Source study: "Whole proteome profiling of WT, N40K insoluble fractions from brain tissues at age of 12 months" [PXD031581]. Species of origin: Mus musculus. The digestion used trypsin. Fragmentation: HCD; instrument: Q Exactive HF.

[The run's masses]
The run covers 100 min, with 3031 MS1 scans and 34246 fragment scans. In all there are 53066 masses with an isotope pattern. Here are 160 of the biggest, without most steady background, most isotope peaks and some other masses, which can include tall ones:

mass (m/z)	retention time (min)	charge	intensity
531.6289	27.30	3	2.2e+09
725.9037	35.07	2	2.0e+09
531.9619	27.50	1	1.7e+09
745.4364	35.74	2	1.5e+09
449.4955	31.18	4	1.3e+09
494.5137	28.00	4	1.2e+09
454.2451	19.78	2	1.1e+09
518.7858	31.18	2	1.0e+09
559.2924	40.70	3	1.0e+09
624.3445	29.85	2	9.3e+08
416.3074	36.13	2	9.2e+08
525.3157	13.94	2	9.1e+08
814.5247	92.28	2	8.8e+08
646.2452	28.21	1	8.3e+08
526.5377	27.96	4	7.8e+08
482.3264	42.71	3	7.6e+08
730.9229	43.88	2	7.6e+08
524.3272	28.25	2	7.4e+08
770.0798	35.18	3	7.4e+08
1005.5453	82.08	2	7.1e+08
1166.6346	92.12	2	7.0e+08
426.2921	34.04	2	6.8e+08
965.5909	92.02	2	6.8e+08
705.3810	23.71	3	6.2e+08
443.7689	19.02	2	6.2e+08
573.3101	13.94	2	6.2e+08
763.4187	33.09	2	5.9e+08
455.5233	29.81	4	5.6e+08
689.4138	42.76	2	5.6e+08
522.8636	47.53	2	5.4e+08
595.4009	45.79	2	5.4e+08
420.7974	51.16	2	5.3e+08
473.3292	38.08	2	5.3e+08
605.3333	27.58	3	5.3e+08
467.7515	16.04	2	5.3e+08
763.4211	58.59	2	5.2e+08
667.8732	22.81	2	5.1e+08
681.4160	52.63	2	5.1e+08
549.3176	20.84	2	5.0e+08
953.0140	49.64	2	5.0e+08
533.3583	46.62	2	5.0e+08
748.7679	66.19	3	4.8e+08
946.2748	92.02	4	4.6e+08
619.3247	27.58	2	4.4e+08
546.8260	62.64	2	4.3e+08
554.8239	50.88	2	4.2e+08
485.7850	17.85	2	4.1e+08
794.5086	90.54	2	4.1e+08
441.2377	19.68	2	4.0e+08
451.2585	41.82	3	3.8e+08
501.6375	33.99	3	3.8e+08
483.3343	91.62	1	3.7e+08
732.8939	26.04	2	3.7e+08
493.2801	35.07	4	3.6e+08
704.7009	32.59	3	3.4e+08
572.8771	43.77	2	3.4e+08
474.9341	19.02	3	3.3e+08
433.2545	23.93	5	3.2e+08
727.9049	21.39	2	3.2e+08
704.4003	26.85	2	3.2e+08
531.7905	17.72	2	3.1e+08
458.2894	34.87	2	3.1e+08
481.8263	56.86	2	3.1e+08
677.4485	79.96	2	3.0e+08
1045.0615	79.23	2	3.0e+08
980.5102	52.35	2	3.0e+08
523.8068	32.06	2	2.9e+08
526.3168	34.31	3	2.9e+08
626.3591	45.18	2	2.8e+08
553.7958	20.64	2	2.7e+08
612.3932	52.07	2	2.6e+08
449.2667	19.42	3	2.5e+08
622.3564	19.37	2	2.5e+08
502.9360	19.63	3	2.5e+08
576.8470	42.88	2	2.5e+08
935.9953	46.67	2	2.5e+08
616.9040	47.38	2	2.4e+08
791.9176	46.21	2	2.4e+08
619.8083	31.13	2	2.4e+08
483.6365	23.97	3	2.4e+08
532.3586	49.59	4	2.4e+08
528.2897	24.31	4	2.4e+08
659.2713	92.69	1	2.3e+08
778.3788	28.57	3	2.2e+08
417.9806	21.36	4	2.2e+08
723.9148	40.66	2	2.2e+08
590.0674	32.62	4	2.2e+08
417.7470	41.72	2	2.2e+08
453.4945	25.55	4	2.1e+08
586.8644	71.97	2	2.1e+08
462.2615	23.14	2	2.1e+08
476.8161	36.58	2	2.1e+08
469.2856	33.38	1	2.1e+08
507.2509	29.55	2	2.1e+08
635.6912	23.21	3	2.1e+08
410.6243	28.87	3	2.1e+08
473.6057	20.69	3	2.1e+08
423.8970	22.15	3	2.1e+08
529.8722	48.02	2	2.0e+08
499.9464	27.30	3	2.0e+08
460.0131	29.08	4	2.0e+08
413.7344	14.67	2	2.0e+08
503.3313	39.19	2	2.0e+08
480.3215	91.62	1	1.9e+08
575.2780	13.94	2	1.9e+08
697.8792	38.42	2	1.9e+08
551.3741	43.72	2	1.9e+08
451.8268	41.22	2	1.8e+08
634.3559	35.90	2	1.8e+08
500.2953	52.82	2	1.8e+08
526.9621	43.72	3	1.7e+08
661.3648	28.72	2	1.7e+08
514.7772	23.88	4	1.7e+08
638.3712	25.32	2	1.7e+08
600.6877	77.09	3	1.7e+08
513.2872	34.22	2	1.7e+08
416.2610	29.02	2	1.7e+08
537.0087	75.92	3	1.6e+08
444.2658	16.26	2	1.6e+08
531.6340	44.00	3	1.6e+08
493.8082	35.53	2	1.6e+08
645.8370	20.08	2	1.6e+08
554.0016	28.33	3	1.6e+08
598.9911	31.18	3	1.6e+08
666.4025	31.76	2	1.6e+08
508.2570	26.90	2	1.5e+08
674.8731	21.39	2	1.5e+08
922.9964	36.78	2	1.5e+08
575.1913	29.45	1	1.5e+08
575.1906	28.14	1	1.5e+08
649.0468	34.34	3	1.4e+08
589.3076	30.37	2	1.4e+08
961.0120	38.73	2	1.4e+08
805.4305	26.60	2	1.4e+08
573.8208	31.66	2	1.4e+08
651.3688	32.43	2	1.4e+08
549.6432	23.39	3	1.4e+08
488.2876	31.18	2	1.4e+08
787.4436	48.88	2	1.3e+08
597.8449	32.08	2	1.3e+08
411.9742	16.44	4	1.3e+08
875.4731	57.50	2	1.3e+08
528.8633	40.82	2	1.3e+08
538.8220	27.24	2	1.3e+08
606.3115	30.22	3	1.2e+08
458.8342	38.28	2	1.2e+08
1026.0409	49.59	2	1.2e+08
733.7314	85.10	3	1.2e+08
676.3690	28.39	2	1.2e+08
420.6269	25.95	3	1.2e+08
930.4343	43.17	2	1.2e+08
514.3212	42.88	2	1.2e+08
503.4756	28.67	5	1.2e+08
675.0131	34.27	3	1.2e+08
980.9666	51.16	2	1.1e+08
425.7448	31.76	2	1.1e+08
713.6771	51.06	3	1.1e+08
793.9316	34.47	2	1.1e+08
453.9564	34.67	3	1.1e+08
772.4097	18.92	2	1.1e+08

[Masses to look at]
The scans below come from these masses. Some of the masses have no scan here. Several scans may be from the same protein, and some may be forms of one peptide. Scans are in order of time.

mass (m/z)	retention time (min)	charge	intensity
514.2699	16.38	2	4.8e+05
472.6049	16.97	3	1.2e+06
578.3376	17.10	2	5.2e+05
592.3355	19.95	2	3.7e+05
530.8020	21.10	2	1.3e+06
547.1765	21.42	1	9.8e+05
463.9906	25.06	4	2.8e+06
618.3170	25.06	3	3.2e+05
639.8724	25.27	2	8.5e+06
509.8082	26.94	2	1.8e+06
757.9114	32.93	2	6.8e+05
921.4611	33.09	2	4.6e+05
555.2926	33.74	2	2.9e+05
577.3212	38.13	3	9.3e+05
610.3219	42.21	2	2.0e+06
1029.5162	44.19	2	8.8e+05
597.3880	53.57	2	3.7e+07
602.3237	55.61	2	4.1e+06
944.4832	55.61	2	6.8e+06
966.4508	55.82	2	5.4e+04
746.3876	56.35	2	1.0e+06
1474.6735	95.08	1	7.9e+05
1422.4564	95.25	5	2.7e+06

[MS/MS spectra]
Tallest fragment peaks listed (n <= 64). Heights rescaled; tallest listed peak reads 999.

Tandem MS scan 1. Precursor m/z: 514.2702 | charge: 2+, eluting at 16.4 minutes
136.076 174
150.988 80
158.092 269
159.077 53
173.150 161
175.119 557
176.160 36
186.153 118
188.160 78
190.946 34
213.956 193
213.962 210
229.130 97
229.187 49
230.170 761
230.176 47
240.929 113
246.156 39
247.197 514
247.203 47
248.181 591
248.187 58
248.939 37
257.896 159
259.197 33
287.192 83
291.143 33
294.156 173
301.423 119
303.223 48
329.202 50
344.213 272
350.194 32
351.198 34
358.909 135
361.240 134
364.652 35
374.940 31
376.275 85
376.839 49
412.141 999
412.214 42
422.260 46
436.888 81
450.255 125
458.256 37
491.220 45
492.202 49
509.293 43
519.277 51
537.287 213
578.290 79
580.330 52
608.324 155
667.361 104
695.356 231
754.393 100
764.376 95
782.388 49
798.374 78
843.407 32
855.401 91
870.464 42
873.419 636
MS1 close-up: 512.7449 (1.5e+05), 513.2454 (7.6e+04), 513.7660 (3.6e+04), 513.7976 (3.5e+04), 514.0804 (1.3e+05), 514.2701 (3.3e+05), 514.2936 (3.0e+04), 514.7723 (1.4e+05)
ID: [TMT6plex]-GYSASSAR
Posterior probability: 90%
Fragment assignments:
136.076 → imm Y
158.092 → y1-NH3
175.119 → y1
229.130 → y2-NH3
230.170 → tag ion
246.156 → y2
259.197 → a1
287.192 → b1
422.260 → a2
450.255 → b2
509.293 → a3
519.277 → b3-H2O
537.287 → b3
578.290 → y6
580.330 → a4
608.324 → b4
667.361 → a5
695.356 → b5
754.393 → a6
764.376 → b6-H2O
782.388 → b6

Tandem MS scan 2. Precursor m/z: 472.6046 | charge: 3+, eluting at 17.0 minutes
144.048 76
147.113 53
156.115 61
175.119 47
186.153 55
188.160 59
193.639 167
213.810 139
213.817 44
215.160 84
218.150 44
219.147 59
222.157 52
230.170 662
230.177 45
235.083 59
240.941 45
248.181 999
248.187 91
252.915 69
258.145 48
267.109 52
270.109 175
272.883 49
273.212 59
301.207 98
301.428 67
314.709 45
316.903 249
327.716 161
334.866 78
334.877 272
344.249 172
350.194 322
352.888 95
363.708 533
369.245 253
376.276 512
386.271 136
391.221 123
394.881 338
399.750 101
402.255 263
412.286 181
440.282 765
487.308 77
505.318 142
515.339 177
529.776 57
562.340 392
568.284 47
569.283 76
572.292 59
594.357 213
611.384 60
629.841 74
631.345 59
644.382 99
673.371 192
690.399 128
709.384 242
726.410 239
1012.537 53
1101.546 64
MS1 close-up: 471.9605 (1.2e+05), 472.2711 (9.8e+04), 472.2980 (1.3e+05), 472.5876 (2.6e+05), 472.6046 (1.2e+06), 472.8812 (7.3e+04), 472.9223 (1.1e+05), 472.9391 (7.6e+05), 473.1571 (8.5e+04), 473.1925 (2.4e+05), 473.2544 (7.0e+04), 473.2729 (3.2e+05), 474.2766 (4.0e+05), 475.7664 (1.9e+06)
ID: [TMT6plex]-RAPGDQGEK[TMT6plex]
Posterior probability: 99%
Fragment assignments:
193.639 → b1++
230.170 → tag ion
270.109 → internal PGD
363.708 → b5++
376.276 → y1
386.271 → b1
440.282 → b2-NH3
487.308 → y2-H2O
505.318 → y2
562.340 → y3
594.357 → b4-NH3
611.384 → b4
673.371 → y4-NH3
690.399 → y4
709.384 → b5-NH3
726.410 → b5

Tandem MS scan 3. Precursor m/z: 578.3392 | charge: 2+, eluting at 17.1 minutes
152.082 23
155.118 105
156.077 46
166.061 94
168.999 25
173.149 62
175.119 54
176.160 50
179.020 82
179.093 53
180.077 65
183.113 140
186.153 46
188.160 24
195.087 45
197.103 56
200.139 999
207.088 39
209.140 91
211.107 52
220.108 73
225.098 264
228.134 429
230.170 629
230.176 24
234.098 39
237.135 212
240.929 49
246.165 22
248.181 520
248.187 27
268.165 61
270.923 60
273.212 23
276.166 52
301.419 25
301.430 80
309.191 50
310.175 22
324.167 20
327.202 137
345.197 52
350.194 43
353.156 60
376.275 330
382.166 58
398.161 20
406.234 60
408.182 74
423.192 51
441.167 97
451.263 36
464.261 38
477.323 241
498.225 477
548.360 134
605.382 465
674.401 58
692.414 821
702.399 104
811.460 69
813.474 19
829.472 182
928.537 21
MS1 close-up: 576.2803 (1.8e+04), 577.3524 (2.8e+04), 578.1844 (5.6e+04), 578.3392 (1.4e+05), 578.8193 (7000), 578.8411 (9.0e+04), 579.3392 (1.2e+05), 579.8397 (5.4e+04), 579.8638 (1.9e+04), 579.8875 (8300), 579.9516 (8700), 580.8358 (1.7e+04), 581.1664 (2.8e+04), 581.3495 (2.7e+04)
ID: NLVHSGATK[TMT6plex]
Posterior probability: 99%
Fragment assignments:
197.103 → internal HS-CO
200.139 → a2
207.088 → internal HS-H2O
209.140 → internal VH-CO
211.107 → b2-NH3
225.098 → internal HS
228.134 → b2
230.170 → tag ion
237.135 → internal VH
309.191 → b3-H2O
310.175 → b3-NH3
324.167 → internal VHS
327.202 → b3
353.156 → internal HSGA
376.275 → y1
406.234 → y6-H2O++
464.261 → b4
477.323 → y2
548.360 → y3
605.382 → y4
674.401 → y5-H2O
692.414 → y5
811.460 → y6-H2O
829.472 → y6
928.537 → y7

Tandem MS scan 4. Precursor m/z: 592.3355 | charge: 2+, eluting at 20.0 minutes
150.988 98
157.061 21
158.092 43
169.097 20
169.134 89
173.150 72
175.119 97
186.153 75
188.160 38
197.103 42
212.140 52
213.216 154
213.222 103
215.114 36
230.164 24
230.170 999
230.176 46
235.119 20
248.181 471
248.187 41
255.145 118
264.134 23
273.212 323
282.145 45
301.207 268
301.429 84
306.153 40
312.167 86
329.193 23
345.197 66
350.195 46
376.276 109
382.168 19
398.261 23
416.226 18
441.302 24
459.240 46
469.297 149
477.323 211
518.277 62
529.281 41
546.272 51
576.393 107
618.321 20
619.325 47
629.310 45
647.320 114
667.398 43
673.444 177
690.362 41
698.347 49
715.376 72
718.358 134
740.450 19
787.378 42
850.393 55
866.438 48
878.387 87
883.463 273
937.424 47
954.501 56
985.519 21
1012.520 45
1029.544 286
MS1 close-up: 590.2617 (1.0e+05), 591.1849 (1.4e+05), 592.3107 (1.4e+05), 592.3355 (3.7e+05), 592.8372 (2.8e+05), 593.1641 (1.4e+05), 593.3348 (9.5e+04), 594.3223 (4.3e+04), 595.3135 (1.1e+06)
ID: [TMT6plex]-APAPTTSGPR
Posterior probability: 99%
Fragment assignments:
158.092 → y1-NH3
175.119 → y1
230.170 → tag ion
255.145 → y2-NH3
273.212 → a1
301.207 → b1
312.167 → y3-NH3
329.193 → y3
398.261 → b2
416.226 → y4
441.302 → a3
469.297 → b3
618.321 → y6
667.398 → b5
698.347 → y7-NH3
715.376 → y7
866.438 → y9-NH3
883.463 → y9
Probable second peptide in the scan: [TMT6plex]-DNSTAC[Carbamidomethyl]SHPVTK[TMT6plex]/3 at m/z 592.31, with y1 376.276, b2 459.240, y2 477.323, b3 546.272, y3 576.393, b4 647.320, y4 673.444, b5 718.358, b6 878.387

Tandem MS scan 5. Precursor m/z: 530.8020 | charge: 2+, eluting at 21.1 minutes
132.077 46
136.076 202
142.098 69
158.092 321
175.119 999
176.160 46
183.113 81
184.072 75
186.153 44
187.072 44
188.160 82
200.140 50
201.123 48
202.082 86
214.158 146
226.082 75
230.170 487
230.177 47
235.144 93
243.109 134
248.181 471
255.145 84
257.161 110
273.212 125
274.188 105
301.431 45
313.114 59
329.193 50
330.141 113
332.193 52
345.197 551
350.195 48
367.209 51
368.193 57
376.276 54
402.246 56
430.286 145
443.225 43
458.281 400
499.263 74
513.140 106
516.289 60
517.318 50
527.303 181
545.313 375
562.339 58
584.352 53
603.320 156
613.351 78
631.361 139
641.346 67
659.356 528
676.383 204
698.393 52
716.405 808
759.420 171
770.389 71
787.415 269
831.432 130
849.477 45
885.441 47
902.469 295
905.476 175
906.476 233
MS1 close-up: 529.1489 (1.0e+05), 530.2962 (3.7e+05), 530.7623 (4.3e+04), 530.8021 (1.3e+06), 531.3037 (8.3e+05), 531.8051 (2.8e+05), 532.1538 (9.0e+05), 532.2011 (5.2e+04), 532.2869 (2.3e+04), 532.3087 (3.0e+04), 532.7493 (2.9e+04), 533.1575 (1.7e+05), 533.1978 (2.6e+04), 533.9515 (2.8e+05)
ID: [TMT6plex]-DLSNQVR
Posterior probability: 99%
Fragment assignments:
158.092 → y1-NH3
175.119 → y1
183.113 → internal LS-H2O
184.072 → internal SN-H2O
201.123 → internal LS
202.082 → internal SN
230.170 → tag ion
243.109 → internal NQ
257.161 → y2-NH3
274.188 → y2
330.141 → internal SNQ
345.197 → b1
350.195 → y6-NH3++
402.246 → y3
430.286 → a2
443.225 → internal LSNQ
458.281 → b2
499.263 → y4-NH3
516.289 → y4
517.318 → a3
527.303 → b3-H2O
545.313 → b3
603.320 → y5
631.361 → a4
641.346 → b4-H2O
659.356 → b4
698.393 → y6-H2O
716.405 → y6
759.420 → a5
770.389 → b5-NH3
787.415 → b5

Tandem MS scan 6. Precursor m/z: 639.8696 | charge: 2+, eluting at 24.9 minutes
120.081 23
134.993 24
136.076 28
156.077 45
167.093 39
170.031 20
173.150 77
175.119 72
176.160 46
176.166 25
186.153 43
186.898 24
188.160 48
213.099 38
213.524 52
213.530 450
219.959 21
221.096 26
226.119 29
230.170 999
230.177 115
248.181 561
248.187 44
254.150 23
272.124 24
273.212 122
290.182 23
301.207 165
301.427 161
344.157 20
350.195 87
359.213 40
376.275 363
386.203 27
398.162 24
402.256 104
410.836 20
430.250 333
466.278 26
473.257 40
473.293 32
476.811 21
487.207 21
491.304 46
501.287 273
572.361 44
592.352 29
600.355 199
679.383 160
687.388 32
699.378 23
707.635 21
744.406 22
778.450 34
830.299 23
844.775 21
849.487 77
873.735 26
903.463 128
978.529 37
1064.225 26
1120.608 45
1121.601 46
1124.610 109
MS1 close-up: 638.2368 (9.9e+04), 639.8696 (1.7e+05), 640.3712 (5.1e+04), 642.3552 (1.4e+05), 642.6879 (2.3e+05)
ID: [TMT6plex]-AEAVSTDK[TMT6plex]
Posterior probability: 99%
Fragment assignments:
230.170 → tag ion
273.212 → a1
301.207 → b1
376.275 → y1
402.256 → a2
430.250 → b2
473.293 → a3
491.304 → y2
501.287 → b3
572.361 → a4
592.352 → y3
600.355 → b4
679.383 → y4
687.388 → b5
778.450 → y5
849.487 → y6
903.463 → b7
978.529 → y7

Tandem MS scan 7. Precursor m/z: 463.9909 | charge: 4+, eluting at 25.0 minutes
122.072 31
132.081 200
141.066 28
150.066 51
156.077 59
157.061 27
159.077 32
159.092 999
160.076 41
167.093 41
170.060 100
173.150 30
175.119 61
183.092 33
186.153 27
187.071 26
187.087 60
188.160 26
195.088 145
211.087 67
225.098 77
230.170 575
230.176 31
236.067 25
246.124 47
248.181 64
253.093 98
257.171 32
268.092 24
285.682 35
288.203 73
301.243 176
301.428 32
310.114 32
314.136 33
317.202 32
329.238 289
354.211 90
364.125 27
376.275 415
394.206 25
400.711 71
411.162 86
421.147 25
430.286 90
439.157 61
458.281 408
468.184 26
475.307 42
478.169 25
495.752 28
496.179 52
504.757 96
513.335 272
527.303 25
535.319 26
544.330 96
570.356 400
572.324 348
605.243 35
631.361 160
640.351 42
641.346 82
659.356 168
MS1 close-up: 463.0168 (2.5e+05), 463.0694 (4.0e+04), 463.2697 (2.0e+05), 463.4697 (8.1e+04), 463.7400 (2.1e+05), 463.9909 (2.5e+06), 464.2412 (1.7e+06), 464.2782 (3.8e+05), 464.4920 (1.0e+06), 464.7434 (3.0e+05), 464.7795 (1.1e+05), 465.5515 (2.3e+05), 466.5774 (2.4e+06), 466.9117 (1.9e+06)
ID: [TMT6plex]-VENSWGEDHGHK[TMT6plex]
Posterior probability: 99%
Fragment assignments:
159.077 → internal GE-CO
159.092 → imm W
167.093 → internal HG-CO
187.071 → internal GE
195.088 → internal HG
225.098 → internal DH-CO
230.170 → tag ion
253.093 → internal DH
257.171 → y2++
285.682 → y3++
301.243 → a1
310.114 → internal DHG
329.238 → b1
354.211 → y4++
376.275 → y1
430.286 → a2
439.157 → internal GEDH
458.281 → b2
495.752 → y7-H2O++
504.757 → y7++
513.335 → y2
544.330 → a3
570.356 → y3
572.324 → b3
631.361 → a4
641.346 → b4-H2O
659.356 → b4

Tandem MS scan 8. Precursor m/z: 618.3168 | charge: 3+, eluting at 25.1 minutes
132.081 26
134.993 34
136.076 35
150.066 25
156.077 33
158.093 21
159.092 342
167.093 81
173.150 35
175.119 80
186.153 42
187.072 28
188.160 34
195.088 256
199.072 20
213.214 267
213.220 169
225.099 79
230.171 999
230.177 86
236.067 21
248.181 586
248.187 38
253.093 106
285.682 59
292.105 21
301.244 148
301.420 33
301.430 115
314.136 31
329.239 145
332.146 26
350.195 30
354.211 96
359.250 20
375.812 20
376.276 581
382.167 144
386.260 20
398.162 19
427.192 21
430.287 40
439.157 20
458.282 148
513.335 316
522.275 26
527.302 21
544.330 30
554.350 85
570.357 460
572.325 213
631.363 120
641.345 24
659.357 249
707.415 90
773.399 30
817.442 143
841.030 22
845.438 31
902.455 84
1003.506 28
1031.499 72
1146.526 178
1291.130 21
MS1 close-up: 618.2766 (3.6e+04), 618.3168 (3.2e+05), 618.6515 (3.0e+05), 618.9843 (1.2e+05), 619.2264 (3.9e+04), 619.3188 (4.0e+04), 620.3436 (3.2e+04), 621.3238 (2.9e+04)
The same neutral mass as scan 7, in a different charge state and at about the same time. Recurring here: that scan's b2, b3, b4, y1, y2, y3, y3++ and y4++.
ID: [TMT6plex]-VENSWGEDHGHK[TMT6plex]
Posterior probability: 99%
Fragment assignments:
159.092 → imm W
167.093 → internal HG-CO
187.072 → internal GE
195.088 → internal HG
225.099 → internal DH-CO
230.171 → tag ion
253.093 → internal DH
285.682 → y3++
301.244 → a1
329.239 → b1
332.146 → internal HGH
354.211 → y4++
359.250 → y1-NH3
376.276 → y1
430.287 → a2
439.157 → internal GEDH
458.282 → b2
513.335 → y2
544.330 → a3
570.357 → y3
572.325 → b3
631.363 → a4
641.345 → b4-H2O
659.357 → b4
707.415 → y4
817.442 → a5
845.438 → b5
902.455 → b6
1003.506 → a7
1031.499 → b7
1146.526 → b8

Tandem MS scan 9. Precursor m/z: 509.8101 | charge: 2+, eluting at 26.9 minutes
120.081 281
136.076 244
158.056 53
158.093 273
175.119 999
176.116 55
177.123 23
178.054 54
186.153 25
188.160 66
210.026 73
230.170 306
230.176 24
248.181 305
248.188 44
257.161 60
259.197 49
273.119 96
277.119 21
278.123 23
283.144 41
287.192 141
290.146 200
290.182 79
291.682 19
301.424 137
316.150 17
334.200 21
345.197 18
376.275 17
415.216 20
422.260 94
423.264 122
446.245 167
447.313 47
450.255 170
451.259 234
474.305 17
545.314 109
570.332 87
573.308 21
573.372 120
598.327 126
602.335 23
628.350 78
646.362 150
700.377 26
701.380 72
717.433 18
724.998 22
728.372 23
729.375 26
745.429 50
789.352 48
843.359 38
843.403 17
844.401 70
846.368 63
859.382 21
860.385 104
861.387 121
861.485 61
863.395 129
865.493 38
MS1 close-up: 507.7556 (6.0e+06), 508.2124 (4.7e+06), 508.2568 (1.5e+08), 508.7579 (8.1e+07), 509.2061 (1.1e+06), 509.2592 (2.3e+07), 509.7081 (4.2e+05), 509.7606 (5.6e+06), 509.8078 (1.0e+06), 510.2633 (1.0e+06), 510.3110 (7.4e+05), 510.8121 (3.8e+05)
ID: [TMT6plex]-TDVTVVR
Posterior probability: 95%
Fragment assignments:
158.093 → y1-NH3
175.119 → y1
230.170 → tag ion
257.161 → y2-NH3
287.192 → y5++
316.150 → internal DVT
446.245 → b2
474.305 → y4
545.314 → b3
573.372 → y5
628.350 → b4-H2O
646.362 → b4
717.433 → a5
745.429 → b5

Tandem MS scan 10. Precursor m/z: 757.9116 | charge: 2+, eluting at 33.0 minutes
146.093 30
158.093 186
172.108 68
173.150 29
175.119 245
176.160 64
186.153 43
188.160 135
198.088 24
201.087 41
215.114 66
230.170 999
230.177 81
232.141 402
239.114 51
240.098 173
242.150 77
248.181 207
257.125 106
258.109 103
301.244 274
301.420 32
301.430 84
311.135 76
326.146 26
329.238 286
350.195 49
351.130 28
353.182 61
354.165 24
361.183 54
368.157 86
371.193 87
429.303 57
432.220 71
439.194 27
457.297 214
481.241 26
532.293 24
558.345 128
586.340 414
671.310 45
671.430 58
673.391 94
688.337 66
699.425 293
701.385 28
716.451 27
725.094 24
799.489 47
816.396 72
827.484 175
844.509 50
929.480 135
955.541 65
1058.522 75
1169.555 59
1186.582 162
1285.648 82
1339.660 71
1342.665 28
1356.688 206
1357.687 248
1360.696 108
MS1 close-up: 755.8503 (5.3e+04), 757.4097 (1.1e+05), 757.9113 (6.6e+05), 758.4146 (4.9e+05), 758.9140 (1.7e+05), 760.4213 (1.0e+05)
ID: [TMT6plex]-VQELQQQAEGR
Posterior probability: 99%
Fragment assignments:
158.093 → y1-NH3
175.119 → y1
201.087 → internal AE
215.114 → y2-NH3
230.170 → tag ion
232.141 → y2
240.098 → internal QE-H2O
242.150 → internal LQ
257.125 → internal QQ
258.109 → internal QE
301.244 → a1
329.238 → b1
353.182 → internal QEL-H2O
361.183 → y3
371.193 → internal QEL
429.303 → a2
432.220 → y4
457.297 → b2
558.345 → a3
586.340 → b3
671.310 → y6-NH3
671.430 → a4
688.337 → y6
699.425 → b4
799.489 → a5
816.396 → y7
827.484 → b5
929.480 → y8
955.541 → b6
1058.522 → y9
1169.555 → y10-NH3
1186.582 → y10

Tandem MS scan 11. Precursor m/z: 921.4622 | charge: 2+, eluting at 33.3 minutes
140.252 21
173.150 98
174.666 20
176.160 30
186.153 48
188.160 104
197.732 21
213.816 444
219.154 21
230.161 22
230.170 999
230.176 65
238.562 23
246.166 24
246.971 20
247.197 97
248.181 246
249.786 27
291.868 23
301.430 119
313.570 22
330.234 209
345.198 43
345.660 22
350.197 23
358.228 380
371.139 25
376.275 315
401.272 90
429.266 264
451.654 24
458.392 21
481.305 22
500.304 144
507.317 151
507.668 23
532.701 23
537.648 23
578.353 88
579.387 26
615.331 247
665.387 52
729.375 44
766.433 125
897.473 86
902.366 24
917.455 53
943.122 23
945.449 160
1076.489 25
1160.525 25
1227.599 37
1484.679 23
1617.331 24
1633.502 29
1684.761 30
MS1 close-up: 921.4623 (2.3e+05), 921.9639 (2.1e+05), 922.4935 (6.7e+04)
ID: [TMT6plex]-QAADNSEMTSAMK[TMT6plex]
Posterior probability: 99%
Fragment assignments:
230.170 → tag ion
330.234 → a1
358.228 → b1
376.275 → y1
401.272 → a2
429.266 → b2
500.304 → b3
507.317 → y2
578.353 → y3
615.331 → b4
665.387 → y4
729.375 → b5
766.433 → y5
897.473 → y6
917.455 → a7
945.449 → b7
1076.489 → b8
1227.599 → y9

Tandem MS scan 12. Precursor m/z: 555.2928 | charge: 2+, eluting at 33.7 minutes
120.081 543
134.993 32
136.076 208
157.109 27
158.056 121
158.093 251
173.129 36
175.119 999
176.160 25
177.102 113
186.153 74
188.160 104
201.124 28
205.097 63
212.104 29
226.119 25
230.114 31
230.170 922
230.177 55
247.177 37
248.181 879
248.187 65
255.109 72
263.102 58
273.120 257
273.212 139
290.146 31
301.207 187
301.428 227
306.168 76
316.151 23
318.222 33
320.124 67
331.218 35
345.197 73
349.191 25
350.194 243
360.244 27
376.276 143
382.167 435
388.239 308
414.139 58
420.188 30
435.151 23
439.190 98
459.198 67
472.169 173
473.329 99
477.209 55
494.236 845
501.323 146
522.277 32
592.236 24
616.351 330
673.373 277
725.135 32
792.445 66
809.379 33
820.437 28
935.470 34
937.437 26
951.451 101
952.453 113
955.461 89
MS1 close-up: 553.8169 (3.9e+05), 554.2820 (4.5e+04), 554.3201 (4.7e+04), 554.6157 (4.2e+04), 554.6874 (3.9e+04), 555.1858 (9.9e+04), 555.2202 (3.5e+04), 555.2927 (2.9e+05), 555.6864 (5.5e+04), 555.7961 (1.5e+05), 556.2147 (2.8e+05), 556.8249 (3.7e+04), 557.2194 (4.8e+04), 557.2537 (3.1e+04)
ID: [TMT6plex]-ASIDGFDR
Posterior probability: 90%
Fragment assignments:
120.081 → imm F
157.109 → y1-H2O
158.093 → y1-NH3
173.129 → internal SI-CO
175.119 → y1
177.102 → internal GF-CO
201.124 → internal SI
205.097 → internal GF
230.170 → tag ion
263.102 → internal FD
273.120 → y2-NH3
273.212 → a1
290.146 → y2
301.207 → b1
316.151 → internal SID
320.124 → internal DGF
360.244 → a2
388.239 → b2
420.188 → y3-NH3
435.151 → internal DGFD
473.329 → a3
477.209 → y4-NH3
494.236 → y4
501.323 → b3
592.236 → y5-NH3
616.351 → b4
673.373 → b5
792.445 → a6
809.379 → y7
820.437 → b6
935.470 → b7

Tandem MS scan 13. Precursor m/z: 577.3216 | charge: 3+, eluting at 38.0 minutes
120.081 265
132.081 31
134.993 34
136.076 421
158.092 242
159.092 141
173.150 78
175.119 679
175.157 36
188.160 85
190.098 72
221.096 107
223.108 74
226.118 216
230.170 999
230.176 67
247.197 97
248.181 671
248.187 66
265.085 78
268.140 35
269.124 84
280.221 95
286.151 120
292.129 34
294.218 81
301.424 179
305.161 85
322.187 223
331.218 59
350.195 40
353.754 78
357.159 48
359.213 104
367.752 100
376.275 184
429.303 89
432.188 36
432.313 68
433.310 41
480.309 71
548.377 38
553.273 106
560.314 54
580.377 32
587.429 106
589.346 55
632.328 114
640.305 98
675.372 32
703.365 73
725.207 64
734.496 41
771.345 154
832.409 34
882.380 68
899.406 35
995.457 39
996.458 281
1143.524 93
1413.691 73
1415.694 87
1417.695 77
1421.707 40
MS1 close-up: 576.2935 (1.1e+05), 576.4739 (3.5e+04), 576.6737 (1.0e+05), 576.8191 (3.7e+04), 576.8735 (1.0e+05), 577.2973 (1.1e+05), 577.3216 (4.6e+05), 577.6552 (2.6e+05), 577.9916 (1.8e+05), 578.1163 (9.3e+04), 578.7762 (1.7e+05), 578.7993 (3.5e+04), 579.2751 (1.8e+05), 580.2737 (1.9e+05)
ID: [TMT6plex]-K[TMT6plex]FPQMSSYQR
Posterior probability: 99%
Fragment assignments:
120.081 → imm F
136.076 → imm Y
158.092 → y1-NH3
175.119 → y1
230.170 → tag ion
286.151 → y2-NH3
294.218 → b1++
357.159 → internal PQM
367.752 → b2++
480.309 → b4++
553.273 → y4
587.429 → b1
589.346 → b6++
640.305 → y5
734.496 → b2
771.345 → y6
882.380 → y7-NH3
899.406 → y7
996.458 → y8
1143.524 → y9

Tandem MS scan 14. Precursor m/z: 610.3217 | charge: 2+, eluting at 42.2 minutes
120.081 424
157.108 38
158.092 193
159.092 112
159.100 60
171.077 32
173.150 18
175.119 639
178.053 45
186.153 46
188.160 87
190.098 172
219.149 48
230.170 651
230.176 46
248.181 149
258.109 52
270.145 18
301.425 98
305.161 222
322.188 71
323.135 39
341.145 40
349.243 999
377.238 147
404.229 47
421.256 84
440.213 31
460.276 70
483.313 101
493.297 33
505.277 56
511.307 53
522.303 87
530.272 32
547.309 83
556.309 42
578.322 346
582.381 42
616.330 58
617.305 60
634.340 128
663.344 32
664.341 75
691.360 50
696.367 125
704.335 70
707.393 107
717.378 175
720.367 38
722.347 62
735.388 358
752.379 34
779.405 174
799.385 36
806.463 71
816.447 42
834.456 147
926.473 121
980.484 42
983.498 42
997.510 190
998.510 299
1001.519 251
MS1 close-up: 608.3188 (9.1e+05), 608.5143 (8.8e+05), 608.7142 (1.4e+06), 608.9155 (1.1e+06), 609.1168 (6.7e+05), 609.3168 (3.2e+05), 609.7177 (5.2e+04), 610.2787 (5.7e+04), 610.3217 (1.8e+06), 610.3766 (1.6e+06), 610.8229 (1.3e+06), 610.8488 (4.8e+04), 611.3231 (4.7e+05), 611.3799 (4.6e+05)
ID: [TMT6plex]-FM[Oxidation]SSTVFR
Posterior probability: 99%
Fragment assignments:
120.081 → imm F
157.108 → y1-H2O
158.092 → y1-NH3
175.119 → y1
230.170 → tag ion
305.161 → y2-NH3
322.188 → y2
349.243 → a1
377.238 → b1
404.229 → y3-NH3
421.256 → y3
460.276 → b2-CH4SO
505.277 → y4-NH3
522.303 → y4
547.309 → b3-CH4SO
578.322 → parent-CH4SO++
634.340 → b4-CH4SO
696.367 → y6
735.388 → b5-CH4SO
779.405 → y7-CH4SO
799.385 → b5
834.456 → b6-CH4SO

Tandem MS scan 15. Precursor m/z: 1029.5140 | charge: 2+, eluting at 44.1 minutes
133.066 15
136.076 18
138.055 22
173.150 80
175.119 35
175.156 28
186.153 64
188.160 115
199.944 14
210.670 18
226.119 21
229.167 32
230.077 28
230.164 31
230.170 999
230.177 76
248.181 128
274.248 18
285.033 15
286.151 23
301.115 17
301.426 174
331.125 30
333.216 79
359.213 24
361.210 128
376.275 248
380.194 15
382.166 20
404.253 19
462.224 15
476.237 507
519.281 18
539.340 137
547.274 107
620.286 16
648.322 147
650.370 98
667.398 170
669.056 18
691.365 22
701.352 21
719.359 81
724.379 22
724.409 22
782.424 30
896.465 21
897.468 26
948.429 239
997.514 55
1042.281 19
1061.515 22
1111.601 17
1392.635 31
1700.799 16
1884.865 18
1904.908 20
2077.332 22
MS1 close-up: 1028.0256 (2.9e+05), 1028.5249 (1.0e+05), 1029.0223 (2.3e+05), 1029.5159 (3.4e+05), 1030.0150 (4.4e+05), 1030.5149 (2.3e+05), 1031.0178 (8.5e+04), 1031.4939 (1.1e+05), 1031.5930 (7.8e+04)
ID: [TMT6plex]-MDATANDITNDQYK[TMT6plex]
Posterior probability: 99%
Fragment assignments:
136.076 → imm Y
230.077 → internal ND
230.170 → tag ion
301.115 → internal AND
331.125 → internal TND
333.216 → a1
361.210 → b1
376.275 → y1
476.237 → b2
519.281 → a3
539.340 → y2
547.274 → b3
648.322 → b4
650.370 → y3-NH3
667.398 → y3
691.365 → a5
701.352 → b5-H2O
719.359 → b5
782.424 → y4
896.465 → y5
948.429 → b7
997.514 → y6
1061.515 → b8

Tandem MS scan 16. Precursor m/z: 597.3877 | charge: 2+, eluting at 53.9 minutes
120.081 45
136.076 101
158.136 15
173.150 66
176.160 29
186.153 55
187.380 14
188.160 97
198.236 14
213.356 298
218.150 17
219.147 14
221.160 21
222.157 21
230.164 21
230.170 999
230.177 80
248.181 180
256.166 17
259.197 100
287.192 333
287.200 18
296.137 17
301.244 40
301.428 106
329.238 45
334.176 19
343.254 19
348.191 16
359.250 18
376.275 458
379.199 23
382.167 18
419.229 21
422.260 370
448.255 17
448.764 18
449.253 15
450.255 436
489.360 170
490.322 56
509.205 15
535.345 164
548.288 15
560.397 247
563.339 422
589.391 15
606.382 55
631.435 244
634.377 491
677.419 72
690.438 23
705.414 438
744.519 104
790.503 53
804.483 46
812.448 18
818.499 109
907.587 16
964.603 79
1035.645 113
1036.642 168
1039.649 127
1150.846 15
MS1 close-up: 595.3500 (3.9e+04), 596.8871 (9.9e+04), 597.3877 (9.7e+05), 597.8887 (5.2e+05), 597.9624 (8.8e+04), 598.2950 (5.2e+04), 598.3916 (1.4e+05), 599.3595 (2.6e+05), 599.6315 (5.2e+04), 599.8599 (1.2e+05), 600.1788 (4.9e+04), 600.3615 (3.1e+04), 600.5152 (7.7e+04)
ID: [TMT6plex]-GYLAAIK[TMT6plex]
Posterior probability: 99%
Fragment assignments:
136.076 → imm Y
230.170 → tag ion
256.166 → internal LAA
259.197 → a1
287.192 → b1
348.191 → internal YLA
359.250 → y1-NH3
376.275 → y1
419.229 → internal YLAA
422.260 → a2
450.255 → b2
489.360 → y2
535.345 → a3
560.397 → y3
563.339 → b3
606.382 → a4
631.435 → y4
634.377 → b4
677.419 → a5
705.414 → b5
744.519 → y5
790.503 → a6
818.499 → b6
907.587 → y6

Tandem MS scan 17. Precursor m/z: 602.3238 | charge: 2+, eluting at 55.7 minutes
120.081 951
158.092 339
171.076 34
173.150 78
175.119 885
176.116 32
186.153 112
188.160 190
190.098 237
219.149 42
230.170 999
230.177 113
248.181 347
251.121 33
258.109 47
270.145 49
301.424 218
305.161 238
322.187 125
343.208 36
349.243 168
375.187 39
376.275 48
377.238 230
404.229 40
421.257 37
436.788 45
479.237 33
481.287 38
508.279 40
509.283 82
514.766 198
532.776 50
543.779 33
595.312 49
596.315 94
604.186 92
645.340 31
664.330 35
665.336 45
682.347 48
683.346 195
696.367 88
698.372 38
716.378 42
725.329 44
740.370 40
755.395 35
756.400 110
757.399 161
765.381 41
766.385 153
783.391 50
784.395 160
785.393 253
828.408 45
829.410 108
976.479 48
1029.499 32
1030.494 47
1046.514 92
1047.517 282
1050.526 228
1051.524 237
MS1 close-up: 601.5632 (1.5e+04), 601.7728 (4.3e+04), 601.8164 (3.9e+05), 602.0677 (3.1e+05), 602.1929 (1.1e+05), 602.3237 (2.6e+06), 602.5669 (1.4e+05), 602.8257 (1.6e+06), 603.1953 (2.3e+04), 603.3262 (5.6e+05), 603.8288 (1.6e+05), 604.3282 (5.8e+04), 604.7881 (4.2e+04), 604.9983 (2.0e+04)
Against scan 14, the neutral mass is about 16.00 Da lighter. The peaks in common include that scan's b1, y1, y2, y3 and y6. Shifted by that mass: that scan's b5 to 783.391.
ID: [TMT6plex]-FMSSTVFR
Posterior probability: 99%
Fragment assignments:
120.081 → imm F
158.092 → y1-NH3
175.119 → y1
230.170 → tag ion
305.161 → y2-NH3
322.187 → y2
349.243 → a1
375.187 → internal SSTV
377.238 → b1
404.229 → y3-NH3
421.257 → y3
508.279 → b2
595.312 → b3
664.330 → b4-H2O
682.347 → b4
696.367 → y6
755.395 → a5
765.381 → b5-H2O
783.391 → b5

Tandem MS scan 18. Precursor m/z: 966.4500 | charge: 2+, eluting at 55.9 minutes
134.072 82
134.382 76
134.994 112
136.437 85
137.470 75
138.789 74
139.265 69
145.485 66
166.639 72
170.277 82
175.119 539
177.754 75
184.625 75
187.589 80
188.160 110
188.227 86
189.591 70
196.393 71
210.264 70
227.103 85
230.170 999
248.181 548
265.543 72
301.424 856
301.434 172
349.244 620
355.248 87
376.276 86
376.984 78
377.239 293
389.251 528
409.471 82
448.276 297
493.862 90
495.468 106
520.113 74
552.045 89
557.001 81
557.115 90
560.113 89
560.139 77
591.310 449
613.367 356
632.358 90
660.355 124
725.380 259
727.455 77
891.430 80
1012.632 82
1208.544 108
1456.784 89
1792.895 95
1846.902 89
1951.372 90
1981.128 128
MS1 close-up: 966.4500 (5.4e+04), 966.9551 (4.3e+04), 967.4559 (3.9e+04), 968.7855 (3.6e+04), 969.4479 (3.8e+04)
ID: [TMT6plex]-FAM[Oxidation]EPEEFDSDTLR
Posterior probability: 75%
Also possible: anything else (prob. 25%)
Fragment assignments:
175.119 → y1
230.170 → tag ion
349.244 → a1
377.239 → b1
389.251 → y3
448.276 → b2
591.310 → y5
660.355 → b4-CH4SO
1208.544 → y10

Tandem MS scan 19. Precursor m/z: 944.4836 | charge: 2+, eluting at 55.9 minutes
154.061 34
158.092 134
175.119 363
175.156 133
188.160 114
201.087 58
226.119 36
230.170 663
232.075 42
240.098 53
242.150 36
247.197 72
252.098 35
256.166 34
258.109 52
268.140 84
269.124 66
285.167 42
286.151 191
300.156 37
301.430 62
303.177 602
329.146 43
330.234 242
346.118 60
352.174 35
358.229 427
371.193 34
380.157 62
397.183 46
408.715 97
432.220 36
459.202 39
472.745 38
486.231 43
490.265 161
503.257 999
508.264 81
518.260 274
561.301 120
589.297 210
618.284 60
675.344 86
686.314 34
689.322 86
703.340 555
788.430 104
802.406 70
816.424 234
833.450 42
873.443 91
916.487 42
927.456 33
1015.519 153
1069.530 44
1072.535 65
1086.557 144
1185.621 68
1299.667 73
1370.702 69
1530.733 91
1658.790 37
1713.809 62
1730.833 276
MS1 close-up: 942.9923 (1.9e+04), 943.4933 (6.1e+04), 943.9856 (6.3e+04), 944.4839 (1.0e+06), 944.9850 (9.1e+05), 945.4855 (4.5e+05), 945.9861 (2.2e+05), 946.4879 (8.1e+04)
ID: [TMT6plex]-QC[Carbamidomethyl]ANLQAAIADAEQR
Posterior probability: 99%
Fragment assignments:
158.092 → y1-NH3
175.119 → y1
201.087 → internal AE
230.170 → tag ion
232.075 → internal C[Carbamidomethyl]A
240.098 → internal EQ-H2O
242.150 → internal LQ
256.166 → internal AAI
258.109 → internal EQ
285.167 → y2-H2O
286.151 → y2-NH3
300.156 → internal IAD
303.177 → y2
329.146 → internal AEQ
330.234 → a1
346.118 → internal C[Carbamidomethyl]AN
358.229 → b1
371.193 → internal AIAD
432.220 → y3
459.202 → internal C[Carbamidomethyl]ANL
472.745 → y9++
486.231 → y4-NH3
490.265 → a2
503.257 → y4
518.260 → b2
561.301 → a3
589.297 → b3
618.284 → y5
675.344 → a4
686.314 → b4-NH3
689.322 → y6
703.340 → b4
788.430 → a5
802.406 → y7
816.424 → b5
873.443 → y8
927.456 → b6-NH3
1015.519 → b7
1069.530 → b8-NH3
1072.535 → y10
1086.557 → b8
1185.621 → y11
1299.667 → y12
1370.702 → y13
1530.733 → y14

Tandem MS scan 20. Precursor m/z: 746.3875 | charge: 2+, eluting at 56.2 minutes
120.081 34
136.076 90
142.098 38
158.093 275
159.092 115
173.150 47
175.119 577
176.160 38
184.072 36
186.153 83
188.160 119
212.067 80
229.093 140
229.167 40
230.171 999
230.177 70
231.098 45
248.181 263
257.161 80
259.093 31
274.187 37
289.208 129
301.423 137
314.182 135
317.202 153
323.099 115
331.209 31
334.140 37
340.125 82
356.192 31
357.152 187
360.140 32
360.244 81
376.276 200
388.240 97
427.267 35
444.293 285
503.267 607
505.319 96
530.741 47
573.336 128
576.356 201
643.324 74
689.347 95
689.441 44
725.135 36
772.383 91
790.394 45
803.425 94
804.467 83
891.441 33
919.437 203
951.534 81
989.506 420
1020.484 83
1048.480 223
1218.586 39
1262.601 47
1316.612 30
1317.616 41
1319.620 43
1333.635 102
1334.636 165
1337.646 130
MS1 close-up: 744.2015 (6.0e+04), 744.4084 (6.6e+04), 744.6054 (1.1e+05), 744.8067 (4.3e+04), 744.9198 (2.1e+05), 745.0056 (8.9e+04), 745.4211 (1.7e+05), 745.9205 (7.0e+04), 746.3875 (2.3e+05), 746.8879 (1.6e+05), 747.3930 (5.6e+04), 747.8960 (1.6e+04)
ID: [TMT6plex]-SADWTEELGVR
Posterior probability: 99%
Fragment assignments:
158.093 → y1-NH3
159.092 → imm W
175.119 → y1
230.171 → tag ion
231.098 → internal TE
257.161 → y2-NH3
259.093 → internal EE
274.187 → y2
289.208 → a1
314.182 → y3-NH3
317.202 → b1
331.209 → y3
360.140 → internal TEE
360.244 → a2
388.240 → b2
427.267 → y4-NH3
444.293 → y4
503.267 → b3
573.336 → y5
689.347 → b4
772.383 → b5-H2O
790.394 → b5
803.425 → y7
891.441 → a6
919.437 → b6
989.506 → y8
1020.484 → a7
1048.480 → b7
1218.586 → b9

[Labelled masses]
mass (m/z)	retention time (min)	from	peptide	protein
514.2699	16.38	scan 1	[TMT6plex]-GYSASSAR	Krt6a (or a close relative), a contaminant
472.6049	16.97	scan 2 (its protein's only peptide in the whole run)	[TMT6plex]-RAPGDQGEK[TMT6plex]	Mcam (rests on one peptide)
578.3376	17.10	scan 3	NLVHSGATK[TMT6plex]	Blmh
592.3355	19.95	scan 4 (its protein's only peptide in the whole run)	[TMT6plex]-APAPTTSGPR	Grin2c (rests on one peptide)
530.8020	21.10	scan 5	[TMT6plex]-DLSNQVR	Map3k5 (or a close relative)
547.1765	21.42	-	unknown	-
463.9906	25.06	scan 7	[TMT6plex]-VENSWGEDHGHK[TMT6plex]	Blmh
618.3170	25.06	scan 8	[TMT6plex]-VENSWGEDHGHK[TMT6plex]	Blmh
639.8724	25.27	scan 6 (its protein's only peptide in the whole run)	[TMT6plex]-AEAVSTDK[TMT6plex]	Ralyl (rests on one peptide)
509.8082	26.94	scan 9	[TMT6plex]-TDVTVVR	Map3k5
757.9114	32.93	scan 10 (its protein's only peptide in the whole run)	[TMT6plex]-VQELQQQAEGR	Sgsm2 (rests on one peptide)
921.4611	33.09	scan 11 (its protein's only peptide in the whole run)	[TMT6plex]-QAADNSEMTSAMK[TMT6plex]	Atrx (rests on one peptide)
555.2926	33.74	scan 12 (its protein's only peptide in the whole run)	[TMT6plex]-ASIDGFDR	Grm8 (rests on one peptide)
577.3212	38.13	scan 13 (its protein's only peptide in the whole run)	[TMT6plex]-K[TMT6plex]FPQMSSYQR	Arpp21 (rests on one peptide)
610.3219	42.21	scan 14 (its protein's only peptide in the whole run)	[TMT6plex]-FM[Oxidation]SSTVFR	Pip5k1c (rests on one peptide)
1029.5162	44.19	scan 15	[TMT6plex]-MDATANDITNDQYK[TMT6plex]	Pdia4
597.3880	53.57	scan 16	[TMT6plex]-GYLAAIK[TMT6plex]	Amph
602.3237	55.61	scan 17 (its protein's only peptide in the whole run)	[TMT6plex]-FMSSTVFR	Pip5k1c (rests on one peptide)
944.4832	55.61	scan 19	[TMT6plex]-QC[Carbamidomethyl]ANLQAAIADAEQR	Krt6a (or a close relative), a contaminant
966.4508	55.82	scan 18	[TMT6plex]-FAM[Oxidation]EPEEFDSDTLR (uncertain)	Pdia4, if the peptide is right
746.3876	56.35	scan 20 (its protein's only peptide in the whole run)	[TMT6plex]-SADWTEELGVR	Fmn2 (rests on one peptide)
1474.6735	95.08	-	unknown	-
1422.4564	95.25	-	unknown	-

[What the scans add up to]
- Scans 1 and 19: 2 peptides of Keratin, type II cytoskeletal 6A (Krt6a, P50446), a common contaminant. These scans cover residues 15-22 and 390-404 of its 553 residues. Each could also come from a close relative.
- Scans 3, 7 and 8: 2 peptides of Bleomycin hydrolase (Blmh, Q8R016). These scans cover residues 194-202 and 394-405 of its 455 residues.
- Scans 5 and 9: 2 peptides of Mitogen-activated protein kinase kinase kinase 5 (Map3k5, O35099). These scans cover residues 559-565 and 706-712 of its 1380 residues. 1 of the peptides could also come from a close relative.